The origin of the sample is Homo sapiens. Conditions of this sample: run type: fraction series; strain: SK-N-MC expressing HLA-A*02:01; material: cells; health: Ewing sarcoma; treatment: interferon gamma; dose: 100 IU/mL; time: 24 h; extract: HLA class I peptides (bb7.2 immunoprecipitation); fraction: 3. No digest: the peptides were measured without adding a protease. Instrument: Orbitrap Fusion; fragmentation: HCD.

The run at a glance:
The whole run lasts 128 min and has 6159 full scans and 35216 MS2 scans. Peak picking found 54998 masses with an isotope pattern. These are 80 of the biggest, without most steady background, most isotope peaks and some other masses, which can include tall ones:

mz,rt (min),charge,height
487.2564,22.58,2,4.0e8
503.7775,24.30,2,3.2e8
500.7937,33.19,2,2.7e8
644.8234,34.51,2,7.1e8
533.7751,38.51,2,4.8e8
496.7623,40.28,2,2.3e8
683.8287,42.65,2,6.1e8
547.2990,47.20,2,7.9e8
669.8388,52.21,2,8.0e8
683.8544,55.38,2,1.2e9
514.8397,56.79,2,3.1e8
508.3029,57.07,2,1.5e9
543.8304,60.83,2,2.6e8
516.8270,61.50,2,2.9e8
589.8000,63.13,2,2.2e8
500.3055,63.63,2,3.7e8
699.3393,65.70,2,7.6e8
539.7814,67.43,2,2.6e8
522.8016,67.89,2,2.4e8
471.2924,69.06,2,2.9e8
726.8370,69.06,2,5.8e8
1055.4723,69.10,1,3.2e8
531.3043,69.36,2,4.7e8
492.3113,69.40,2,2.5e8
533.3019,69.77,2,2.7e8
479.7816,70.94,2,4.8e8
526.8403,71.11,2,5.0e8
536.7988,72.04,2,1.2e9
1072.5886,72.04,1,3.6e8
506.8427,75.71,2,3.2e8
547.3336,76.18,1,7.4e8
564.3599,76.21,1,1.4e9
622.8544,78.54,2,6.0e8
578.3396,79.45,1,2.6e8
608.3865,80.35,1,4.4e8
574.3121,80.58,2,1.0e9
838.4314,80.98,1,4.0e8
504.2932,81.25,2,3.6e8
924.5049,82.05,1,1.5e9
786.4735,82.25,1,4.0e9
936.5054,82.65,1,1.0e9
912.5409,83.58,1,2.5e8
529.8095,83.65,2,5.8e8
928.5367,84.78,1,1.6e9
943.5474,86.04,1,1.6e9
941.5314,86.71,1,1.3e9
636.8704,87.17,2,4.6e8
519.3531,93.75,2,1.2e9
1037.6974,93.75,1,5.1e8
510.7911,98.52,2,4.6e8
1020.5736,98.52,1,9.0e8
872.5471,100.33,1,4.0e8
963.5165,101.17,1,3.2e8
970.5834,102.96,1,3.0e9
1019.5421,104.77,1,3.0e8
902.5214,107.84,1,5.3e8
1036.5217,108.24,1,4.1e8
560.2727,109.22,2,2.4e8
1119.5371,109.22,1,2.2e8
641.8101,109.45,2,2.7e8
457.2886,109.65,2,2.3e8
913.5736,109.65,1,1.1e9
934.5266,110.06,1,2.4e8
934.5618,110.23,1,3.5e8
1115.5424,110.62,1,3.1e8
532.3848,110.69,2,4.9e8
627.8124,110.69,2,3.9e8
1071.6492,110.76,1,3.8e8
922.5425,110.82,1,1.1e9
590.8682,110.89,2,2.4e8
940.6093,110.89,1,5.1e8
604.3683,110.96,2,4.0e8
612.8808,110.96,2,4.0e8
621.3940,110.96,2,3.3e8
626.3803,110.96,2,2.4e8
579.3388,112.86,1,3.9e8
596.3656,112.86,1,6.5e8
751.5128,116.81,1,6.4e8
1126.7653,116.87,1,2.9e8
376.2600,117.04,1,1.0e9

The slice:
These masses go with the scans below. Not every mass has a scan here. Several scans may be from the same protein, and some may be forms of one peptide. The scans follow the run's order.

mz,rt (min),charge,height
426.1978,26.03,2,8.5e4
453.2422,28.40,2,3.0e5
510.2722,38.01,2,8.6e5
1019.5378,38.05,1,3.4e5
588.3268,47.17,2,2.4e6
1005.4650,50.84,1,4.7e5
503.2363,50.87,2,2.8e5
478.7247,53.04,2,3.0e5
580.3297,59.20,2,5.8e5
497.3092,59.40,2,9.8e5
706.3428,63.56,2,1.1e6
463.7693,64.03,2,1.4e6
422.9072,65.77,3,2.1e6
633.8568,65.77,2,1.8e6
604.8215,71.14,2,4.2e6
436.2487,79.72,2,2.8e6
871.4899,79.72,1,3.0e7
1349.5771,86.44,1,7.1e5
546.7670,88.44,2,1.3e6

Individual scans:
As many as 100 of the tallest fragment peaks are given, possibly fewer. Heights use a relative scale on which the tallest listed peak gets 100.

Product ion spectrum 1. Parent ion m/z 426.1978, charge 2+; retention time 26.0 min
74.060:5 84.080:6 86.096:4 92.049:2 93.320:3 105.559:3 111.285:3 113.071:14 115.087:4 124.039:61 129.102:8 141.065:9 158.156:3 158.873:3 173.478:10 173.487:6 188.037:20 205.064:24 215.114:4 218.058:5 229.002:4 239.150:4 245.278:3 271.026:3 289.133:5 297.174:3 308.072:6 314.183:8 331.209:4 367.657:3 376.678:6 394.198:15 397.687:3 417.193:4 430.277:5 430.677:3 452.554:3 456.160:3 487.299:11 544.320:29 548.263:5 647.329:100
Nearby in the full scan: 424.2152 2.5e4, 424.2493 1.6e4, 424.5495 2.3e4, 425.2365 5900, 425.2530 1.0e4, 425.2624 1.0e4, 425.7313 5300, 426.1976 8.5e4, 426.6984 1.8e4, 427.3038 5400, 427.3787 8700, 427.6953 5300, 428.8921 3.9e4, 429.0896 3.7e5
Marked peaks:
647.329  y7
544.320  y6
205.064  b2
394.198  prec-CH4SO(2+)
487.299  y5
141.065  b2-CH4SO
314.183  y3-NH3
308.072  b3
218.058  internal CGG
430.277  y4
417.193  prec-H2O(2+)
331.209  y3
397.687  y8(2+)
367.657  b8(2+)
Sequence: GM[+15.9949]CGGVRGV 99%
From: Pre-mRNA-splicing factor 38B (PRPF38B, Q5VTL8)

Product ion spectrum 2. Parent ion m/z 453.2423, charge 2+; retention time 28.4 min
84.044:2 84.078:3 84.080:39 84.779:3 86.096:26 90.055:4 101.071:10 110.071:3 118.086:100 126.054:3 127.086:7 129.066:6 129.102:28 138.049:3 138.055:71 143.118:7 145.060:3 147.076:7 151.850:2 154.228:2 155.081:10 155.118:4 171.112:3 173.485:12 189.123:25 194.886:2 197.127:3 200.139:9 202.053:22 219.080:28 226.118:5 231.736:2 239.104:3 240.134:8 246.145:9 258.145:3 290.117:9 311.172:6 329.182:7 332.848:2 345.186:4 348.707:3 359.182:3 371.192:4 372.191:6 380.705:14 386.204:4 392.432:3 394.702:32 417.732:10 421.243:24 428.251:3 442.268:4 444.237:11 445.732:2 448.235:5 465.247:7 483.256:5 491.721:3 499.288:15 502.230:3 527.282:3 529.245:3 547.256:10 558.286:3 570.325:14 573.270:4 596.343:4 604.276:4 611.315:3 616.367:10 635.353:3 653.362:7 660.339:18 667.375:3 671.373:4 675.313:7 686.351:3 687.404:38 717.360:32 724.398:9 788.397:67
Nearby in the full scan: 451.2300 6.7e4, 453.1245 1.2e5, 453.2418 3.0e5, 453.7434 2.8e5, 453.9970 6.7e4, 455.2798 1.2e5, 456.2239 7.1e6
Marked peaks:
118.086  y1
788.397  b8
84.080  immonium K-NH3
687.404  y7
394.702  b8(2+)
717.360  b7
219.080  b2
86.096  immonium L/I
189.123  y2
421.243  prec-CH4SO(2+)
660.339  b6
444.237  prec-H2O(2+)
616.367  y6
101.071  internal GA-CO
547.256  b5
155.081  b2-CH4SO
290.117  b3
200.139  internal AK
246.145  y3
724.398  b8-CH4SO
240.134  internal KE-H2O
329.182  internal AKE
653.362  b7-CH4SO
129.066  internal GA
311.172  internal AKE-H2O
483.256  b5-CH4SO
226.118  b3-CH4SO
442.268  internal AKEI
371.192  internal EIGA
596.343  b6-CH4SO
529.245  b5-H2O
428.251  internal KEIG
171.112  y2-H2O
258.145  internal KE
359.182  b7(2+)
84.044  immonium E-H2O
Sequence: AM[+15.9949]AKEIGAV 99%
From: Ras-related C3 botulinum toxin substrate 1 (RAC1, P63000)

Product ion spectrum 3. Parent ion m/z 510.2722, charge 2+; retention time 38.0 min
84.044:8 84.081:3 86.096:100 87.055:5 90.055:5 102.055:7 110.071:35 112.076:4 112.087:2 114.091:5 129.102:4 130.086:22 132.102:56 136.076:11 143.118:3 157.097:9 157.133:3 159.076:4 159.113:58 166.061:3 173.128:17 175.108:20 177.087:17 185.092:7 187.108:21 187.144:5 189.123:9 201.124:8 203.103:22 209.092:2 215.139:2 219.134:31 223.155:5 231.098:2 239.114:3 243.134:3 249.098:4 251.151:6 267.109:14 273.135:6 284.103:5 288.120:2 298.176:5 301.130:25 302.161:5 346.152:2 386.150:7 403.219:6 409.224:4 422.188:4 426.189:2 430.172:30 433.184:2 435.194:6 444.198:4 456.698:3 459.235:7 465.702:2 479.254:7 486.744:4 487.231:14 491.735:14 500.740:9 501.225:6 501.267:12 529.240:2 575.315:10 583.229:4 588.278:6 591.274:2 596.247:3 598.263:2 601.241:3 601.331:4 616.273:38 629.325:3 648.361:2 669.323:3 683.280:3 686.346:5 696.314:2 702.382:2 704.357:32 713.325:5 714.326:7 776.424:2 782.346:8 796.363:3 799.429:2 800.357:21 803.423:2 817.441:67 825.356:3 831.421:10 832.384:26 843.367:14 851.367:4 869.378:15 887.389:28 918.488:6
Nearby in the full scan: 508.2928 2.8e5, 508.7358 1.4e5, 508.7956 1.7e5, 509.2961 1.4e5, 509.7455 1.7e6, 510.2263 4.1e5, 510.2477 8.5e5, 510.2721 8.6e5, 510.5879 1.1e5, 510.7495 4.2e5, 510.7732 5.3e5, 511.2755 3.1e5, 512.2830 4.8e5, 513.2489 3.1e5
Marked peaks:
86.096  immonium L/I
817.441  y7
132.102  y1
704.357  y6
203.103  b2
175.108  a2
501.267  prec-H2O(2+)
831.421  b7
575.315  y5
189.123  y2
84.044  immonium E-H2O
185.092  b2-H2O
102.055  immonium E
918.488  y8
686.346  y6-H2O
298.176  b3-H2O
114.091  y1-H2O
601.331  b5
409.224  y7(2+)
288.120  internal TEG
803.423  a7
799.429  y7-H2O
112.087  immonium R-NH3
702.382  b6
Sequence: TTLERTEGL 99%
From: Eukaryotic translation initiation factor 2 subunit 1 (EIF2S1, P05198)
Probable second peptide in the scan: SVYHEPSSI (2+), giving b2 187.108, y2 219.134, y4 403.219, b4 487.231, b5 616.273, y6 669.323, b6 713.325, b7 800.357, y7 832.384, b8 887.389

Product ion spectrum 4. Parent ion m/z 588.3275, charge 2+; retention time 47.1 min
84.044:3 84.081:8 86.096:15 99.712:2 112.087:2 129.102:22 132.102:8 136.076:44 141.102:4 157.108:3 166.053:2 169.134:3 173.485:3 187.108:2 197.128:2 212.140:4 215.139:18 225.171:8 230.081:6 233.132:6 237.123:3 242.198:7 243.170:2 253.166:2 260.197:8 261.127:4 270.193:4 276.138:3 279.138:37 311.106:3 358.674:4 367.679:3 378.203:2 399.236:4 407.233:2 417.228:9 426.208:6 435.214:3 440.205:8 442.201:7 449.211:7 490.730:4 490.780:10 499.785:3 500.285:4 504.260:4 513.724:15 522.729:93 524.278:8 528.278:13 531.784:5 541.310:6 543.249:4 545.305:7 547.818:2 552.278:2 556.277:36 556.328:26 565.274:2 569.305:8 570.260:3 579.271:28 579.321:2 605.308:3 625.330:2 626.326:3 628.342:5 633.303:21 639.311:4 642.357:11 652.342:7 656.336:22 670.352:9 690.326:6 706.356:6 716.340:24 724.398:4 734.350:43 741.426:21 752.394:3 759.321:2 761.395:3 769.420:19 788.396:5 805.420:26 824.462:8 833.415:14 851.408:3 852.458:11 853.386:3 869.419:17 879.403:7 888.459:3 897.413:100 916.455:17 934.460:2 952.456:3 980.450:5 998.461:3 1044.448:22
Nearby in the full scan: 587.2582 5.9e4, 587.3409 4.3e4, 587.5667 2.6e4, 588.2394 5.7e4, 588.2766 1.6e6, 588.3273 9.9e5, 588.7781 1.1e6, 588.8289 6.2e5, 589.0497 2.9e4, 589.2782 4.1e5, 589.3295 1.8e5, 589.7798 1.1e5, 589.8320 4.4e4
Marked peaks:
556.328  prec-CH4SO(2+)
656.336  b5
741.426  a6
769.420  b6
916.455  b7
86.096  immonium L/I
528.278  b4
852.458  b7-CH4SO
132.102  y1
84.081  immonium K-NH3
260.197  y2
242.198  a2
628.342  a5
500.285  a4
639.311  b5-NH3
399.236  b3
270.193  b2
84.044  immonium E-H2O
752.394  b6-NH3
888.459  a7
112.087  immonium R-NH3
243.170  y2-NH3
407.233  y3
579.321  prec-H2O(2+)
253.166  b2-NH3
Sequence: RLEEQLM[+15.9949]KL 80%; or LREQELM[+15.9949]KI 10%
From: DNA topoisomerase 1 (TOP1, P11387), if the peptide is right

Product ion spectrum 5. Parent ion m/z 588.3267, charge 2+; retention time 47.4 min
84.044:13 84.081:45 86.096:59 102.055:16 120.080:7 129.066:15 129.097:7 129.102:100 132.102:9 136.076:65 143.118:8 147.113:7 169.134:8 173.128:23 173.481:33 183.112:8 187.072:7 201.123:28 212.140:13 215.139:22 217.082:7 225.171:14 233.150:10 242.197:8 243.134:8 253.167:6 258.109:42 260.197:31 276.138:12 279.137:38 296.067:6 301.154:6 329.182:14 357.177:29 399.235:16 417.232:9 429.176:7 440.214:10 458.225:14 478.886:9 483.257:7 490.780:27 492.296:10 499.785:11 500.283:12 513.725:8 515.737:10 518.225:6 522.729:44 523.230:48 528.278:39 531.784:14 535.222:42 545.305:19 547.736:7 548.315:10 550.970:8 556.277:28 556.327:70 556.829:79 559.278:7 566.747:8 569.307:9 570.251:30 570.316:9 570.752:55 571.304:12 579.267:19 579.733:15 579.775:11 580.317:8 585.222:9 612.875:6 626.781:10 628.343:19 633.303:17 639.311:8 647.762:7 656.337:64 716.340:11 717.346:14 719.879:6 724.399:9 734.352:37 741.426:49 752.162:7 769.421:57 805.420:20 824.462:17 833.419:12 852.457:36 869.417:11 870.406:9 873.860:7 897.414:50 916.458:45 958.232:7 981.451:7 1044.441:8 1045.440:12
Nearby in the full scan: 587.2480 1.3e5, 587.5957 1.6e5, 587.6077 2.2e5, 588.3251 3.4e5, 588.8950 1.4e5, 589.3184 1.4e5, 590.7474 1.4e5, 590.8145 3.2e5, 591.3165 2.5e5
Marked peaks:
556.829  prec-CH4SO(2+) isotope
556.327  prec-CH4SO(2+)
656.337  b5
86.096  immonium L/I
769.421  b6
741.426  a6
916.458  b7
84.081  immonium K-NH3
528.278  b4
852.457  b7-CH4SO
260.197  y2
628.343  a5
102.055  immonium E
399.235  b3
84.044  immonium E-H2O
500.283  a4
132.102  y1
639.311  b5-NH3
242.197  a2
253.167  b2-NH3
Sequence: RLEEQLM[+15.9949]KL 99%
From: DNA topoisomerase 1 (TOP1, P11387)

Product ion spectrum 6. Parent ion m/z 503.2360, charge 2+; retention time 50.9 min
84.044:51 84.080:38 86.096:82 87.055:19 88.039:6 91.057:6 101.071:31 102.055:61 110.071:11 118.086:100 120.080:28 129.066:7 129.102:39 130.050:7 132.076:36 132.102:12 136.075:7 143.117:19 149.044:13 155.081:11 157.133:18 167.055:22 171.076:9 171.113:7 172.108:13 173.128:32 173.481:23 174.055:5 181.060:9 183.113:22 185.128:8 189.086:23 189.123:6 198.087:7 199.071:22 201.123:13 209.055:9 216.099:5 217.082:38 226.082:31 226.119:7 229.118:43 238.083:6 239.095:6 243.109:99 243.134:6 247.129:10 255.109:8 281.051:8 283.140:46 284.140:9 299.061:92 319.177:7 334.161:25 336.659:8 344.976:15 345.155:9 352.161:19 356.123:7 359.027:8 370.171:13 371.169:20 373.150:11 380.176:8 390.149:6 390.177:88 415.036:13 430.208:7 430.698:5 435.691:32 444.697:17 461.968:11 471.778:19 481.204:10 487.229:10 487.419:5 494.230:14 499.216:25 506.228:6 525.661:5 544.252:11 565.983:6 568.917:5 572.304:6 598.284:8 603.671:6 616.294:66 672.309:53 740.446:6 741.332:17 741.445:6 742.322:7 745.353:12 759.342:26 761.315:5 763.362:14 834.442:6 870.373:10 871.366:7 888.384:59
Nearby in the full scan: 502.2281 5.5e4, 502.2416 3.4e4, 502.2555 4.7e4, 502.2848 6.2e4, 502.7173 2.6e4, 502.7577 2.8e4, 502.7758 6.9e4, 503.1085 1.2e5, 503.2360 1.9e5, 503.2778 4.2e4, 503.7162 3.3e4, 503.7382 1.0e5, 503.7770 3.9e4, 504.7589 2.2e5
Marked peaks:
118.086  y1
243.109  b2
390.177  b3
616.294  y6
102.055  immonium E
888.384  b8
672.309  b6
84.044  immonium E-H2O
283.140  internal PGQ
229.118  y2-H2O
101.071  immonium Q
226.082  b2-NH3
120.080  immonium F
759.342  b7
499.216  internal PGQSE
334.161  y3
87.055  a1
741.332  b7-H2O
494.230  prec-H2O(2+)
763.362  y7
370.171  internal PGQS
745.353  y7-H2O
373.150  b3-NH3
544.252  b5
487.229  b4
247.129  y2
870.373  b8-H2O
598.284  y6-H2O
742.322  b7-NH3
430.208  internal QFPG
871.366  b8-NH3
Sequence: NQFPGQSEV 99%
From: Zinc fingers and homeoboxes protein 3 (ZHX3, Q9H4I2)

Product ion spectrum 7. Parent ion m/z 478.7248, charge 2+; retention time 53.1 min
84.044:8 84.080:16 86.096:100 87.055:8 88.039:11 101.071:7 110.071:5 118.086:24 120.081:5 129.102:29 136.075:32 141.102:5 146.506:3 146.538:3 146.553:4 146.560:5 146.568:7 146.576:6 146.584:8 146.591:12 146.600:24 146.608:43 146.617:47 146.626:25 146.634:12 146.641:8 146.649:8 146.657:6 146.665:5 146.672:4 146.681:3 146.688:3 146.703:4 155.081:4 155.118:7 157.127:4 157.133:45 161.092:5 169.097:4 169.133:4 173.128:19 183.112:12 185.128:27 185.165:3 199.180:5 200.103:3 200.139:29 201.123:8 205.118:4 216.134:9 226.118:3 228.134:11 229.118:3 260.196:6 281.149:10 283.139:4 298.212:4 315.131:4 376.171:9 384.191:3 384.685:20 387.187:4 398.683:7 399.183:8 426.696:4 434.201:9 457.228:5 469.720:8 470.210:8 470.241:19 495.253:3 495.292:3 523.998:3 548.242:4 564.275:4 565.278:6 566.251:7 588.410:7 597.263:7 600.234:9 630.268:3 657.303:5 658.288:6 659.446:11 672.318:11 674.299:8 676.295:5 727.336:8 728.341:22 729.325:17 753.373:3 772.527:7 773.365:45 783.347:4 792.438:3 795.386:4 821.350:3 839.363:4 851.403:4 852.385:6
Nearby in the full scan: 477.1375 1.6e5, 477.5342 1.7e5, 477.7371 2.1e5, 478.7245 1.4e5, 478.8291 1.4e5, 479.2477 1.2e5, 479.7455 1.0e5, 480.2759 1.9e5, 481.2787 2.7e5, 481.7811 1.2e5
Marked peaks:
86.096  immonium L/I
136.075  immonium Y
118.086  y1
173.128  a2
183.112  b2-H2O
281.149  y2
469.720  prec-H2O(2+)
470.210  prec-NH3(2+)
84.044  immonium E-H2O
201.123  b2
658.288  b7-H2O
676.295  b7
839.363  b8
851.403  y8-H2O
548.242  b5
821.350  b8-H2O
Sequence: SIAEM[+15.9949]GAYV 95%
From: Eukaryotic translation initiation factor 2 subunit 1 (EIF2S1, P05198)

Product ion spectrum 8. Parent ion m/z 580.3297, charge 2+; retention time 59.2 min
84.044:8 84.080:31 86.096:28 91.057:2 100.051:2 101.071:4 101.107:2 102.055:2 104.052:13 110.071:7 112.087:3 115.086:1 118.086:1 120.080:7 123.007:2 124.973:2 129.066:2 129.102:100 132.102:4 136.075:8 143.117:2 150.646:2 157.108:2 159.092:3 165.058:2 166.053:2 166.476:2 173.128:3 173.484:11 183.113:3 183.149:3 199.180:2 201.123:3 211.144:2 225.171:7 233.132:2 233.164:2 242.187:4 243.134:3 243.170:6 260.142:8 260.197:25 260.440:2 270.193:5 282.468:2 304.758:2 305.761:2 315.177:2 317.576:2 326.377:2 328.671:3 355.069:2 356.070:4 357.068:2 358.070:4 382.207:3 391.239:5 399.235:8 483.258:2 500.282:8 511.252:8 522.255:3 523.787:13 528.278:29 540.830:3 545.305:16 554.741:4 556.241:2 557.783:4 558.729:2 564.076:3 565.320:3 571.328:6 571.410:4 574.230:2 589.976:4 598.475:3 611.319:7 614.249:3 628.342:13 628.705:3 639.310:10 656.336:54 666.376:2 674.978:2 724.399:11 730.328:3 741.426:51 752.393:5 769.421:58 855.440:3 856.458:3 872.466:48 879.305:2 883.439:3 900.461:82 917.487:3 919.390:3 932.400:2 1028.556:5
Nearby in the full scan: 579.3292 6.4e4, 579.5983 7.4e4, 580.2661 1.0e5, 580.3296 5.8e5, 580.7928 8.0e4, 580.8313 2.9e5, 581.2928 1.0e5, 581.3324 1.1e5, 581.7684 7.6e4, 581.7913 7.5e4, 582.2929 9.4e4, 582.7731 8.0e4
Compared with scan 5, the neutral mass is about 15.99 Da lighter. The peaks in common include scan 5's b3, b4, b5, b6, y1 and y2. Moved by the same mass: that scan's b7 to 900.461.
Marked peaks:
900.461  b7
769.421  b6
656.336  b5
741.426  a6
872.466  a7
84.080  immonium K-NH3
528.278  b4
86.096  immonium L/I
260.197  y2
104.052  immonium M
628.342  a5
639.310  b5-NH3
84.044  immonium E-H2O
260.142  internal MK
399.235  b3
511.252  b4-NH3
500.282  a4
243.170  y2-NH3
571.328  prec-H2O(2+)
1028.556  b8
391.239  y3
270.193  b2
752.393  b6-NH3
132.102  y1
242.187  y2-H2O
101.071  immonium Q
883.439  b7-NH3
112.087  immonium R-NH3
243.134  internal LE
382.207  b3-NH3
328.671  b5(2+)
102.055  immonium E
101.107  immonium K
Sequence: RLEEQLMKL 99%
From: DNA topoisomerase 1 (TOP1, P11387)

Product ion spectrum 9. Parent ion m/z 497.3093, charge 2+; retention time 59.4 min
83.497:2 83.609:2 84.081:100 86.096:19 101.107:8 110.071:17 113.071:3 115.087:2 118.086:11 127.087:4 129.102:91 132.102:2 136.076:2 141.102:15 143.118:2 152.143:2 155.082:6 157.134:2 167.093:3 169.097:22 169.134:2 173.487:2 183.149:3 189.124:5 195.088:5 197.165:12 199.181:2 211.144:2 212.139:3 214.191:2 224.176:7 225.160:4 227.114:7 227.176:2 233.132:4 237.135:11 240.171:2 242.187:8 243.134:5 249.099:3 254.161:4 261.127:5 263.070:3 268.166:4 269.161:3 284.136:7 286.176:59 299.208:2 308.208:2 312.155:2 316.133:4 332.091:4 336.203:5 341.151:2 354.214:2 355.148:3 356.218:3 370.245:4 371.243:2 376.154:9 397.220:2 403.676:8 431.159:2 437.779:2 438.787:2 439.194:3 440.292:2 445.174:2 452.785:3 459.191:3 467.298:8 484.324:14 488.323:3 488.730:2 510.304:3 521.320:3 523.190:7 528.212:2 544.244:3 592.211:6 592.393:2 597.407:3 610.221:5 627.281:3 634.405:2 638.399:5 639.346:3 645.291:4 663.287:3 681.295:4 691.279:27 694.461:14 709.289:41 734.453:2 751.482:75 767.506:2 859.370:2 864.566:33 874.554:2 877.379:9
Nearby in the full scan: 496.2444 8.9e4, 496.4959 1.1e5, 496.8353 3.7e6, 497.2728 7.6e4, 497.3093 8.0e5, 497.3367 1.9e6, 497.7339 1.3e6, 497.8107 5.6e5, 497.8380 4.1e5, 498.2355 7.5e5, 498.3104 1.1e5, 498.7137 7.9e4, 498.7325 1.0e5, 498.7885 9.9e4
Marked peaks:
84.081  immonium K-NH3
86.096  immonium L/I
110.071  immonium H
242.187  b2
101.107  a1
227.114  y2
284.136  y3
224.176  b2-H2O
225.160  b2-NH3
639.346  y6
510.304  y5
452.785  b8(2+)
397.220  y4
214.191  a2
767.506  b7
Sequence: KLLELIGHA 90%
From: Interferon-induced protein with tetratricopeptide repeats 2 (IFIT2, P09913)
Probable second peptide in the scan: KLGPLPRVL (2+), giving y1 132.102, b3 299.208, y4 484.324, y5 597.407, y6 694.461, y7 751.482, y8 864.566

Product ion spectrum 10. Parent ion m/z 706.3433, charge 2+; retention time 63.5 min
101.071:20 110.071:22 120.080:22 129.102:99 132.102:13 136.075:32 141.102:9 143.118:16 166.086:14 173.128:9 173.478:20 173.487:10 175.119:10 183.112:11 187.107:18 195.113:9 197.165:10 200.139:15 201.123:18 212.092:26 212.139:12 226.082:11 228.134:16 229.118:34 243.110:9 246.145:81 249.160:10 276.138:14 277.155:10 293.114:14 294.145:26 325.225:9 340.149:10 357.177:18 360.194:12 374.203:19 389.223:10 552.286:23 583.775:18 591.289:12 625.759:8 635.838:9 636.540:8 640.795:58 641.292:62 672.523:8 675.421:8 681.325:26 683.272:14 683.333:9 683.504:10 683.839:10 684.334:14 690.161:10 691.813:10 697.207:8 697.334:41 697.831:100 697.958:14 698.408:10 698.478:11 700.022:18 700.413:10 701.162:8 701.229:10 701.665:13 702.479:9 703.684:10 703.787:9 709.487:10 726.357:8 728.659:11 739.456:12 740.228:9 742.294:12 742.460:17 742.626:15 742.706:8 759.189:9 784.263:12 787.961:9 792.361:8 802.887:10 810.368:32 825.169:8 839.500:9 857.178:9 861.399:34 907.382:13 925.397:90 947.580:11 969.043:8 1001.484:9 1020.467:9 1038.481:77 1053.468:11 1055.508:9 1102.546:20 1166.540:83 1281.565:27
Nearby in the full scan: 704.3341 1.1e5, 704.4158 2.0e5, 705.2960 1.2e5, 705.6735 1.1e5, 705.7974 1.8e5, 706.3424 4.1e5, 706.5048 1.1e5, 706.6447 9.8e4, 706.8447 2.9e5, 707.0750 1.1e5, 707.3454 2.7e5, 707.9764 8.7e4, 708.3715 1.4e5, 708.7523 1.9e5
Marked peaks:
697.831  prec-NH3(2+)
925.397  b7
1166.540  b9
246.145  y2
1038.481  b8
641.292  b10(2+) isotope
640.795  b10(2+)
697.334  prec-H2O(2+)
229.118  y2-NH3
861.399  b7-CH4SO
136.075  immonium Y
810.368  b6
681.325  b5
552.286  b4
101.071  immonium Q
1102.546  b9-CH4SO
374.203  y3
583.775  b9(2+)
357.177  y3-NH3
228.134  y2-H2O
276.138  b2
293.114  internal YE
132.102  y1
907.382  b7-H2O
212.139  b2-CH4SO
249.160  internal LY-CO
277.155  internal LY
389.223  b3
325.225  b3-CH4SO
1020.467  b8-H2O
243.110  internal QN
792.361  b6-H2O
Sequence: KM[+15.9949]LYEEDLQNL 99%
From: Zinc fingers and homeoboxes protein 3 (ZHX3, Q9H4I2)

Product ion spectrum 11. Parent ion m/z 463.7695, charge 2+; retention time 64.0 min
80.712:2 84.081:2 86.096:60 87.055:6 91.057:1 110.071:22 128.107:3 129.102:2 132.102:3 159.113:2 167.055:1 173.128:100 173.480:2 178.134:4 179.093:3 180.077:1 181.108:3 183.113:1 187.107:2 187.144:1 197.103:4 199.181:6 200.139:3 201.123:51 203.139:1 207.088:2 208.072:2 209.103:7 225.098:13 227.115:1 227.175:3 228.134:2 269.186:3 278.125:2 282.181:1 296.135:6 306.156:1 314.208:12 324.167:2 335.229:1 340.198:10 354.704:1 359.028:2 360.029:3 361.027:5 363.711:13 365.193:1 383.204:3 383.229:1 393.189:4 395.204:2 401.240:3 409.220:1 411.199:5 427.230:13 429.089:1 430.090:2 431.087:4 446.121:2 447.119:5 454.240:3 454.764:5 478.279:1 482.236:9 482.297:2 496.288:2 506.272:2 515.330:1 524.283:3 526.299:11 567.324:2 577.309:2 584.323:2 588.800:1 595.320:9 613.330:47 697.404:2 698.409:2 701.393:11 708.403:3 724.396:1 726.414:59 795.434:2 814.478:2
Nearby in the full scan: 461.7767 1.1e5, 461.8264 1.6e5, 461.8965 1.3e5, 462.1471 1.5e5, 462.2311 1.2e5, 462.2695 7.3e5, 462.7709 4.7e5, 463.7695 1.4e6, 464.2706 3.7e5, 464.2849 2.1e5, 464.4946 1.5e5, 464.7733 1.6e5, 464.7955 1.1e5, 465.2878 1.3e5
Marked peaks:
173.128  a2
86.096  immonium L/I
726.414  y7
201.123  b2
613.330  y6
110.071  immonium H
225.098  internal SH
427.230  y4
363.711  y7(2+)
314.208  b3
526.299  y5
340.198  y3
595.320  y6-H2O
209.103  internal HA
296.135  internal SHA
199.181  internal LL-CO
411.199  internal SVSH
454.764  prec-H2O(2+)
197.103  internal SH-CO
401.240  b4
708.403  y7-H2O
181.108  internal HA-CO
227.175  internal LL
132.102  y1
207.088  internal SH-H2O
159.113  internal SV-CO
795.434  b8
324.167  internal VSH
395.204  internal VSHA
482.297  b5-H2O
278.125  internal SHA-H2O
187.107  internal SV
306.156  internal VSH-H2O
183.113  b2-H2O
203.139  y2
409.220  y4-H2O
383.229  b4-H2O
724.396  b7
354.704  y7-H2O(2+)
Sequence: SLLSVSHAL 99%
From: GATOR2 complex protein WDR24 (WDR24, Q96S15)

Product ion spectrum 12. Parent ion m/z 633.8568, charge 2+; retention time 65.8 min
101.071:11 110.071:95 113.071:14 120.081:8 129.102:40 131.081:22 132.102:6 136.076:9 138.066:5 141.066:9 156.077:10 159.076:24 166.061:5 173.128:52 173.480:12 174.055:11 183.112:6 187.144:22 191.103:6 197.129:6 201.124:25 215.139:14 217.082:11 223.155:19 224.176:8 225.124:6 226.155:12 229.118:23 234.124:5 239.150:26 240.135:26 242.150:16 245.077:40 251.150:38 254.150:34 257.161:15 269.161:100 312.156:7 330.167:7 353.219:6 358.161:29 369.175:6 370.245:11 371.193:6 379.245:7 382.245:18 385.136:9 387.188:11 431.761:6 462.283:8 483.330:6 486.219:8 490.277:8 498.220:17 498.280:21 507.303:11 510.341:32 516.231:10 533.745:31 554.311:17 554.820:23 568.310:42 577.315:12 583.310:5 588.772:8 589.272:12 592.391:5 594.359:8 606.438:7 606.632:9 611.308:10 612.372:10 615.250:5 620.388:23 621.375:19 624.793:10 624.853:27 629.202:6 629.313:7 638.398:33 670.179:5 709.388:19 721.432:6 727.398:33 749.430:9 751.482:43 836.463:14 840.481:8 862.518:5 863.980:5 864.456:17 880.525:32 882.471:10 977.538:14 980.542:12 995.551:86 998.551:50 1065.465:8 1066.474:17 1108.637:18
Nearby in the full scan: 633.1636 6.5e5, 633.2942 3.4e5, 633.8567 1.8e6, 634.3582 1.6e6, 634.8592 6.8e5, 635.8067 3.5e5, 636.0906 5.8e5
Marked peaks:
269.161  y2
110.071  immonium H
995.551  y8
998.551  b9
751.482  y6
568.310  b10(2+)
245.077  internal DE
251.150  y2-H2O
254.150  b3-H2O
638.398  y5
510.341  y4
880.525  y7
358.161  internal IDE
624.853  prec-H2O(2+)
201.124  internal ID-CO
159.076  b2
554.820  y9(2+)
229.118  internal ID
131.081  a2
187.144  internal TI-CO
498.280  y8(2+)
621.375  y5-NH3
1108.637  y9
382.245  y3
498.220  b5-H2O
242.150  internal IQ
257.161  internal QK
977.538  y8-H2O
215.139  internal TI
980.542  b9-H2O
370.245  internal IQK
101.071  immonium Q
507.303  internal QKLH
217.082  internal DE-CO
387.188  b4
611.308  b6-H2O
516.231  b5
141.066  b2-H2O
486.219  internal DEIQ
629.313  b6
330.167  internal TID
312.156  internal TID-H2O
379.245  internal KLH
371.193  internal EIQ
483.330  internal IQKL
431.761  y7-H2O(2+)
132.102  y1
369.175  b4-H2O
197.129  internal TI-H2O
862.518  y7-H2O
Sequence: GTIDEIQKLHI 99%
From: DNA damage-binding protein 1 (DDB1, Q16531)

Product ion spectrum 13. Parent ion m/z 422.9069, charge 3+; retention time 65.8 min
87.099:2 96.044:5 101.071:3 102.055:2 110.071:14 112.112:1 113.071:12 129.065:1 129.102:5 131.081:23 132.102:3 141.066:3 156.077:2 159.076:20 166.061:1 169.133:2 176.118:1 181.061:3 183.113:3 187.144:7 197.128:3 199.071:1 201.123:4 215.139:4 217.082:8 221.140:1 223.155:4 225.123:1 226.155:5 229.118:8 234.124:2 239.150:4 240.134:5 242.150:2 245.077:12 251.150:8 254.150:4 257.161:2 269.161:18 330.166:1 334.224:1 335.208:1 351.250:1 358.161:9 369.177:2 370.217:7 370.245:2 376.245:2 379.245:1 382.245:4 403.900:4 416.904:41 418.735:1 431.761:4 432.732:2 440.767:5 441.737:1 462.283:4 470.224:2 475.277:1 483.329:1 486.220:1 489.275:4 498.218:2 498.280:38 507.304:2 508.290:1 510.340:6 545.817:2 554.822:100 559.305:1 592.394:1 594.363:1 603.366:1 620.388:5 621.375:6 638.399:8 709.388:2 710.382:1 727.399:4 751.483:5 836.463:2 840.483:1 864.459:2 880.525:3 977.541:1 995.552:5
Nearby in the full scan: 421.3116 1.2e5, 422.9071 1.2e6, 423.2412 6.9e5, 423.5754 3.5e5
The same neutral mass as scan 12, at another charge and at about the same time. Shared peaks include scan 12's y3, y4, y5, y6, y7, y8, y8(2+) and y9(2+).
Marked peaks:
554.822  y9(2+)
416.904  prec-H2O(3+)
498.280  y8(2+)
131.081  a2
159.076  b2
269.161  y2
110.071  immonium H
245.077  internal DE
358.161  internal IDE
229.118  internal ID
251.150  y2-H2O
638.399  y5
217.082  internal DE-CO
187.144  internal TI-CO
370.217  y9(3+)
621.375  y5-NH3
510.340  y4
751.483  y6
440.767  y7(2+)
995.552  y8
403.900  y10(3+)
254.150  b3-H2O
201.123  internal ID-CO
382.245  y3
431.761  y7-H2O(2+)
489.275  y8-H2O(2+)
215.139  internal TI
141.066  b2-H2O
101.071  immonium Q
880.525  y7
132.102  y1
197.128  internal TI-H2O
507.304  internal QKLH
370.245  internal IQK
242.150  internal IQ
102.055  immonium E
369.177  b4-H2O
257.161  internal QK
498.218  b5-H2O
376.245  y6(2+)
545.817  y9-H2O(2+)
379.245  internal KLH
330.166  internal TID
559.305  b10-H2O(2+)
977.541  y8-H2O
486.220  internal DEIQ
483.329  internal IQKL
Sequence: GTIDEIQKLHI 99%
From: DNA damage-binding protein 1 (DDB1, Q16531)

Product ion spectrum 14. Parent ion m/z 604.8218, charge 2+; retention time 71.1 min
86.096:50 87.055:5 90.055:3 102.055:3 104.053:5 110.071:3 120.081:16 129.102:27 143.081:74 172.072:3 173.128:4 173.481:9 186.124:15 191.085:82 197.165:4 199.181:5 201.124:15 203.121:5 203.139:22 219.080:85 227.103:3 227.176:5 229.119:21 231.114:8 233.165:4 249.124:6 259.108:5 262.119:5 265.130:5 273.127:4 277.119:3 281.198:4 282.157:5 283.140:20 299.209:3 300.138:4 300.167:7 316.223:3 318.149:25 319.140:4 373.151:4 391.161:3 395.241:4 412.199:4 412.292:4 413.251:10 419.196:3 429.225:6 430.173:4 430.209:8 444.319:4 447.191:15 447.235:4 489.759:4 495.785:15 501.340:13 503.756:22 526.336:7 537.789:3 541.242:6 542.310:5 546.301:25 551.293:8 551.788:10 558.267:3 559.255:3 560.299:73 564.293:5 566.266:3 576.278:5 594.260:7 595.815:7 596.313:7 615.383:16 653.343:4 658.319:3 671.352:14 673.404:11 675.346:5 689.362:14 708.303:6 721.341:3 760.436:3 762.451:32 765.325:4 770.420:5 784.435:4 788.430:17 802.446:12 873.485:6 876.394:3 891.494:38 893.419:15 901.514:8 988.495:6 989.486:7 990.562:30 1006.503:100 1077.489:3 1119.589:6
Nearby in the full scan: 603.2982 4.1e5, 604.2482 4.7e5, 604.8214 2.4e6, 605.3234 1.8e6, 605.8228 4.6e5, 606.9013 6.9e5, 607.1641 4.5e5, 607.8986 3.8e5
Marked peaks:
1006.503  b9
219.080  b2
191.085  a2
560.299  b10(2+)
86.096  immonium L/I
891.494  y8
762.451  y7
990.562  y9
318.149  b3
503.756  b9(2+)
203.139  y2
229.119  internal VE
120.081  immonium F
615.383  y6
447.191  b4
893.419  b8
495.785  y9(2+)
201.124  internal VE-CO
186.124  internal GK
501.340  y5
413.251  internal NGKL
551.788  b10-NH3(2+)
551.293  b10-H2O(2+)
596.313  prec-NH3(2+)
594.260  b5
595.815  prec-H2O(2+)
300.167  internal NGK
989.486  b9-NH3
249.124  internal EF-CO
1119.589  b10
988.495  b9-H2O
873.485  y8-H2O
708.303  b6
262.119  internal FN
259.108  internal EF-H2O
104.053  immonium M
199.181  internal LL-CO
227.176  internal LL
87.055  immonium N
373.151  internal EFN-H2O
319.140  internal FNG
412.292  internal GKLL
444.319  y4
447.235  internal FNGK
300.138  b3-H2O
765.325  b7
876.394  b8-NH3
90.055  y1
391.161  internal EFN
566.266  a5
277.119  internal EF
299.209  internal GKL
316.223  y3
419.196  a4
102.055  immonium E
172.072  internal NG
Sequence: SMVEFNGKLLA 99%
From: DNA damage-binding protein 1 (DDB1, Q16531)

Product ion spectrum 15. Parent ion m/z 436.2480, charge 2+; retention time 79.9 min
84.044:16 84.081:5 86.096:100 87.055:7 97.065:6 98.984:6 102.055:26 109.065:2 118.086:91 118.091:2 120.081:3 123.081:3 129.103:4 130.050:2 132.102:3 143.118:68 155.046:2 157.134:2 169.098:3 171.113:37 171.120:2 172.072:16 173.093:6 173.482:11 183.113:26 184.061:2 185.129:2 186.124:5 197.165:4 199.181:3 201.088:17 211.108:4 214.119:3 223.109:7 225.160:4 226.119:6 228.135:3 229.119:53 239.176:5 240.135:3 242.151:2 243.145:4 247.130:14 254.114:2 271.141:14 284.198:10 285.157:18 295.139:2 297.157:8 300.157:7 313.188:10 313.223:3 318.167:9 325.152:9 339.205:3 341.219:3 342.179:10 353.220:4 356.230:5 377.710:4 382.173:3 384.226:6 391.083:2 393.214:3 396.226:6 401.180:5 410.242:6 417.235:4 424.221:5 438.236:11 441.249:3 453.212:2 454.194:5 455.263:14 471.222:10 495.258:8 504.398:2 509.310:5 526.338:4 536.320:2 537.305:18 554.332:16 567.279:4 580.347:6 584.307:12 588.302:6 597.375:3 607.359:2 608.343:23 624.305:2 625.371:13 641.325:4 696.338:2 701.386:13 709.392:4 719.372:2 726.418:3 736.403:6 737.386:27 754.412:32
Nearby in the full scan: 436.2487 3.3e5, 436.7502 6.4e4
Marked peaks:
86.096  immonium L/I
118.086  y1
143.118  a2
229.119  y2-H2O
171.113  b2
754.412  b8
737.386  b8-NH3
102.055  immonium E
608.343  b7-NH3
285.157  internal LGN
537.305  b6-NH3
201.088  internal AE
84.044  immonium E-H2O
554.332  b6
172.072  internal GN
247.130  y2
271.141  internal GNV
455.263  b5
701.386  y7
625.371  b7
438.236  b5-NH3
342.179  internal GNVA
284.198  b3
318.167  y3
300.157  y3-H2O
87.055  immonium N
588.302  y6
173.093  internal AE-CO
384.226  internal LGNV
736.403  b8-H2O
186.124  internal NV-CO
526.338  a6
417.235  y4
726.418  a8
597.375  a7
214.119  internal NV
341.219  b4
313.223  a4
536.320  b6-H2O
607.359  b7-H2O
Sequence: GLLGNVAEV 99%
From: Protein zer-1 homolog (ZER1, Q7Z7L7)

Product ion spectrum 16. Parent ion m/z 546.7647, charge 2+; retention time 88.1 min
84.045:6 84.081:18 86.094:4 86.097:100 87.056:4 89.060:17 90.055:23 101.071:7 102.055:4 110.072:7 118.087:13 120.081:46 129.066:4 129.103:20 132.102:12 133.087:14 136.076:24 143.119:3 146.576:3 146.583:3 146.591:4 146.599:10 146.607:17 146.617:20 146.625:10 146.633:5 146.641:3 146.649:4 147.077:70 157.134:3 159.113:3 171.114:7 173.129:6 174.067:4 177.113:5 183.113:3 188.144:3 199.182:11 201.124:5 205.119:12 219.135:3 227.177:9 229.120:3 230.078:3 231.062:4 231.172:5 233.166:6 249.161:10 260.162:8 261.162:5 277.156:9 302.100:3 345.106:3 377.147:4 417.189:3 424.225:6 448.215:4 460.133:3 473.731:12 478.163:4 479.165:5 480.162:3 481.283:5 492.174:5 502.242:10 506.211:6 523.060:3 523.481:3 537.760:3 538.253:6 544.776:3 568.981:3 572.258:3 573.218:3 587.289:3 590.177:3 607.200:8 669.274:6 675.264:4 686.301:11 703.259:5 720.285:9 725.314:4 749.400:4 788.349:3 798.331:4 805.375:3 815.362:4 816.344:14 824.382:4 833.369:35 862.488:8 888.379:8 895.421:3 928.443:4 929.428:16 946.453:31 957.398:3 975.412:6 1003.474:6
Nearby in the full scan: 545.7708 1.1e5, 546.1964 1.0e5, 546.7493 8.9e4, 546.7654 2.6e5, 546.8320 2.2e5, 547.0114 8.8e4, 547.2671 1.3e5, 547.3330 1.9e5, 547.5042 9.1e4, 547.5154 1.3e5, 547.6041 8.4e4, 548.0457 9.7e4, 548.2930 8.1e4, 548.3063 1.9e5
Marked peaks:
86.097  immonium L/I
147.077  y2
120.081  immonium F
833.369  b7
946.453  b8
90.055  y1
929.428  b8-NH3
816.344  b7-NH3
686.301  b6
199.182  a2
227.177  b2
260.162  y3
171.114  internal LG
1003.474  b9
233.166  internal FL-CO
669.274  b6-NH3
538.253  prec-NH3(2+)
201.124  internal LD-CO
261.162  internal FL
492.174  internal DDNF
231.062  internal DD
87.056  immonium N
815.362  b7-H2O
129.066  y2-H2O
377.147  internal DNF
928.443  b8-H2O
537.760  prec-H2O(2+)
460.133  internal DDDN
143.119  internal LG-CO
230.078  internal DN
345.106  internal DDN
572.258  b5
805.375  a7
229.120  internal LD
Sequence: ILDDDNFLGA 99%
From: DNA damage-binding protein 1 (DDB1, Q16531)
Probable second peptide in the scan: YLFYDGESV (2+), giving y1 118.087, y2 205.119, b2 277.156, b3 424.225, y5 506.211, b4 587.289, b7 888.379, b8 975.412

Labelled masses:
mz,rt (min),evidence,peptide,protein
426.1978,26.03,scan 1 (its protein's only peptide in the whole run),GM[+15.9949]CGGVRGV,PRPF38B (rests on one peptide)
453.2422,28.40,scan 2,AM[+15.9949]AKEIGAV,RAC1
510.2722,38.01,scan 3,TTLERTEGL,EIF2S1
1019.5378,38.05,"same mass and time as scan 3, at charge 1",TTLERTEGL,EIF2S1
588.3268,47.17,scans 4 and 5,RLEEQLM[+15.9949]KL,TOP1
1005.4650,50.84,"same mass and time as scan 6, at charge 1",NQFPGQSEV,ZHX3
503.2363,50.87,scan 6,NQFPGQSEV,ZHX3
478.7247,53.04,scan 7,SIAEM[+15.9949]GAYV,EIF2S1
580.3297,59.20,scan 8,RLEEQLMKL,TOP1
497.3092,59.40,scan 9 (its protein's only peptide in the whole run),KLLELIGHA,IFIT2 (rests on one peptide)
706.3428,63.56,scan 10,KM[+15.9949]LYEEDLQNL,ZHX3
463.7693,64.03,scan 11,SLLSVSHAL,WDR24
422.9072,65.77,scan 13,GTIDEIQKLHI,DDB1
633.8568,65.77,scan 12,GTIDEIQKLHI,DDB1
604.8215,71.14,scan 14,SMVEFNGKLLA,DDB1
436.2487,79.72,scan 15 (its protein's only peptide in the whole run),GLLGNVAEV,ZER1 (rests on one peptide)
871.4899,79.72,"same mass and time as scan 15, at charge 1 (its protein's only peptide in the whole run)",GLLGNVAEV,ZER1 (rests on one peptide)
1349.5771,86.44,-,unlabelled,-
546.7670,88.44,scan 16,ILDDDNFLGA,DDB1

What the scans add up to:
- Scans 3 and 7: 2 peptides of Eukaryotic translation initiation factor 2 subunit 1 (EIF2S1, P05198). These scans cover residues 26-34 and 240-248 of its 315 residues.
- Scans 6 and 10: 2 peptides of Zinc fingers and homeoboxes protein 3 (ZHX3, Q9H4I2). These scans cover residues 516-524 and 858-868 of its 956 residues.
- Scans 12, 13, 14 and 16: 3 peptides of DNA damage-binding protein 1 (DDB1, Q16531). These scans cover residues 702-712, 872-882 and 959-968 of its 1140 residues.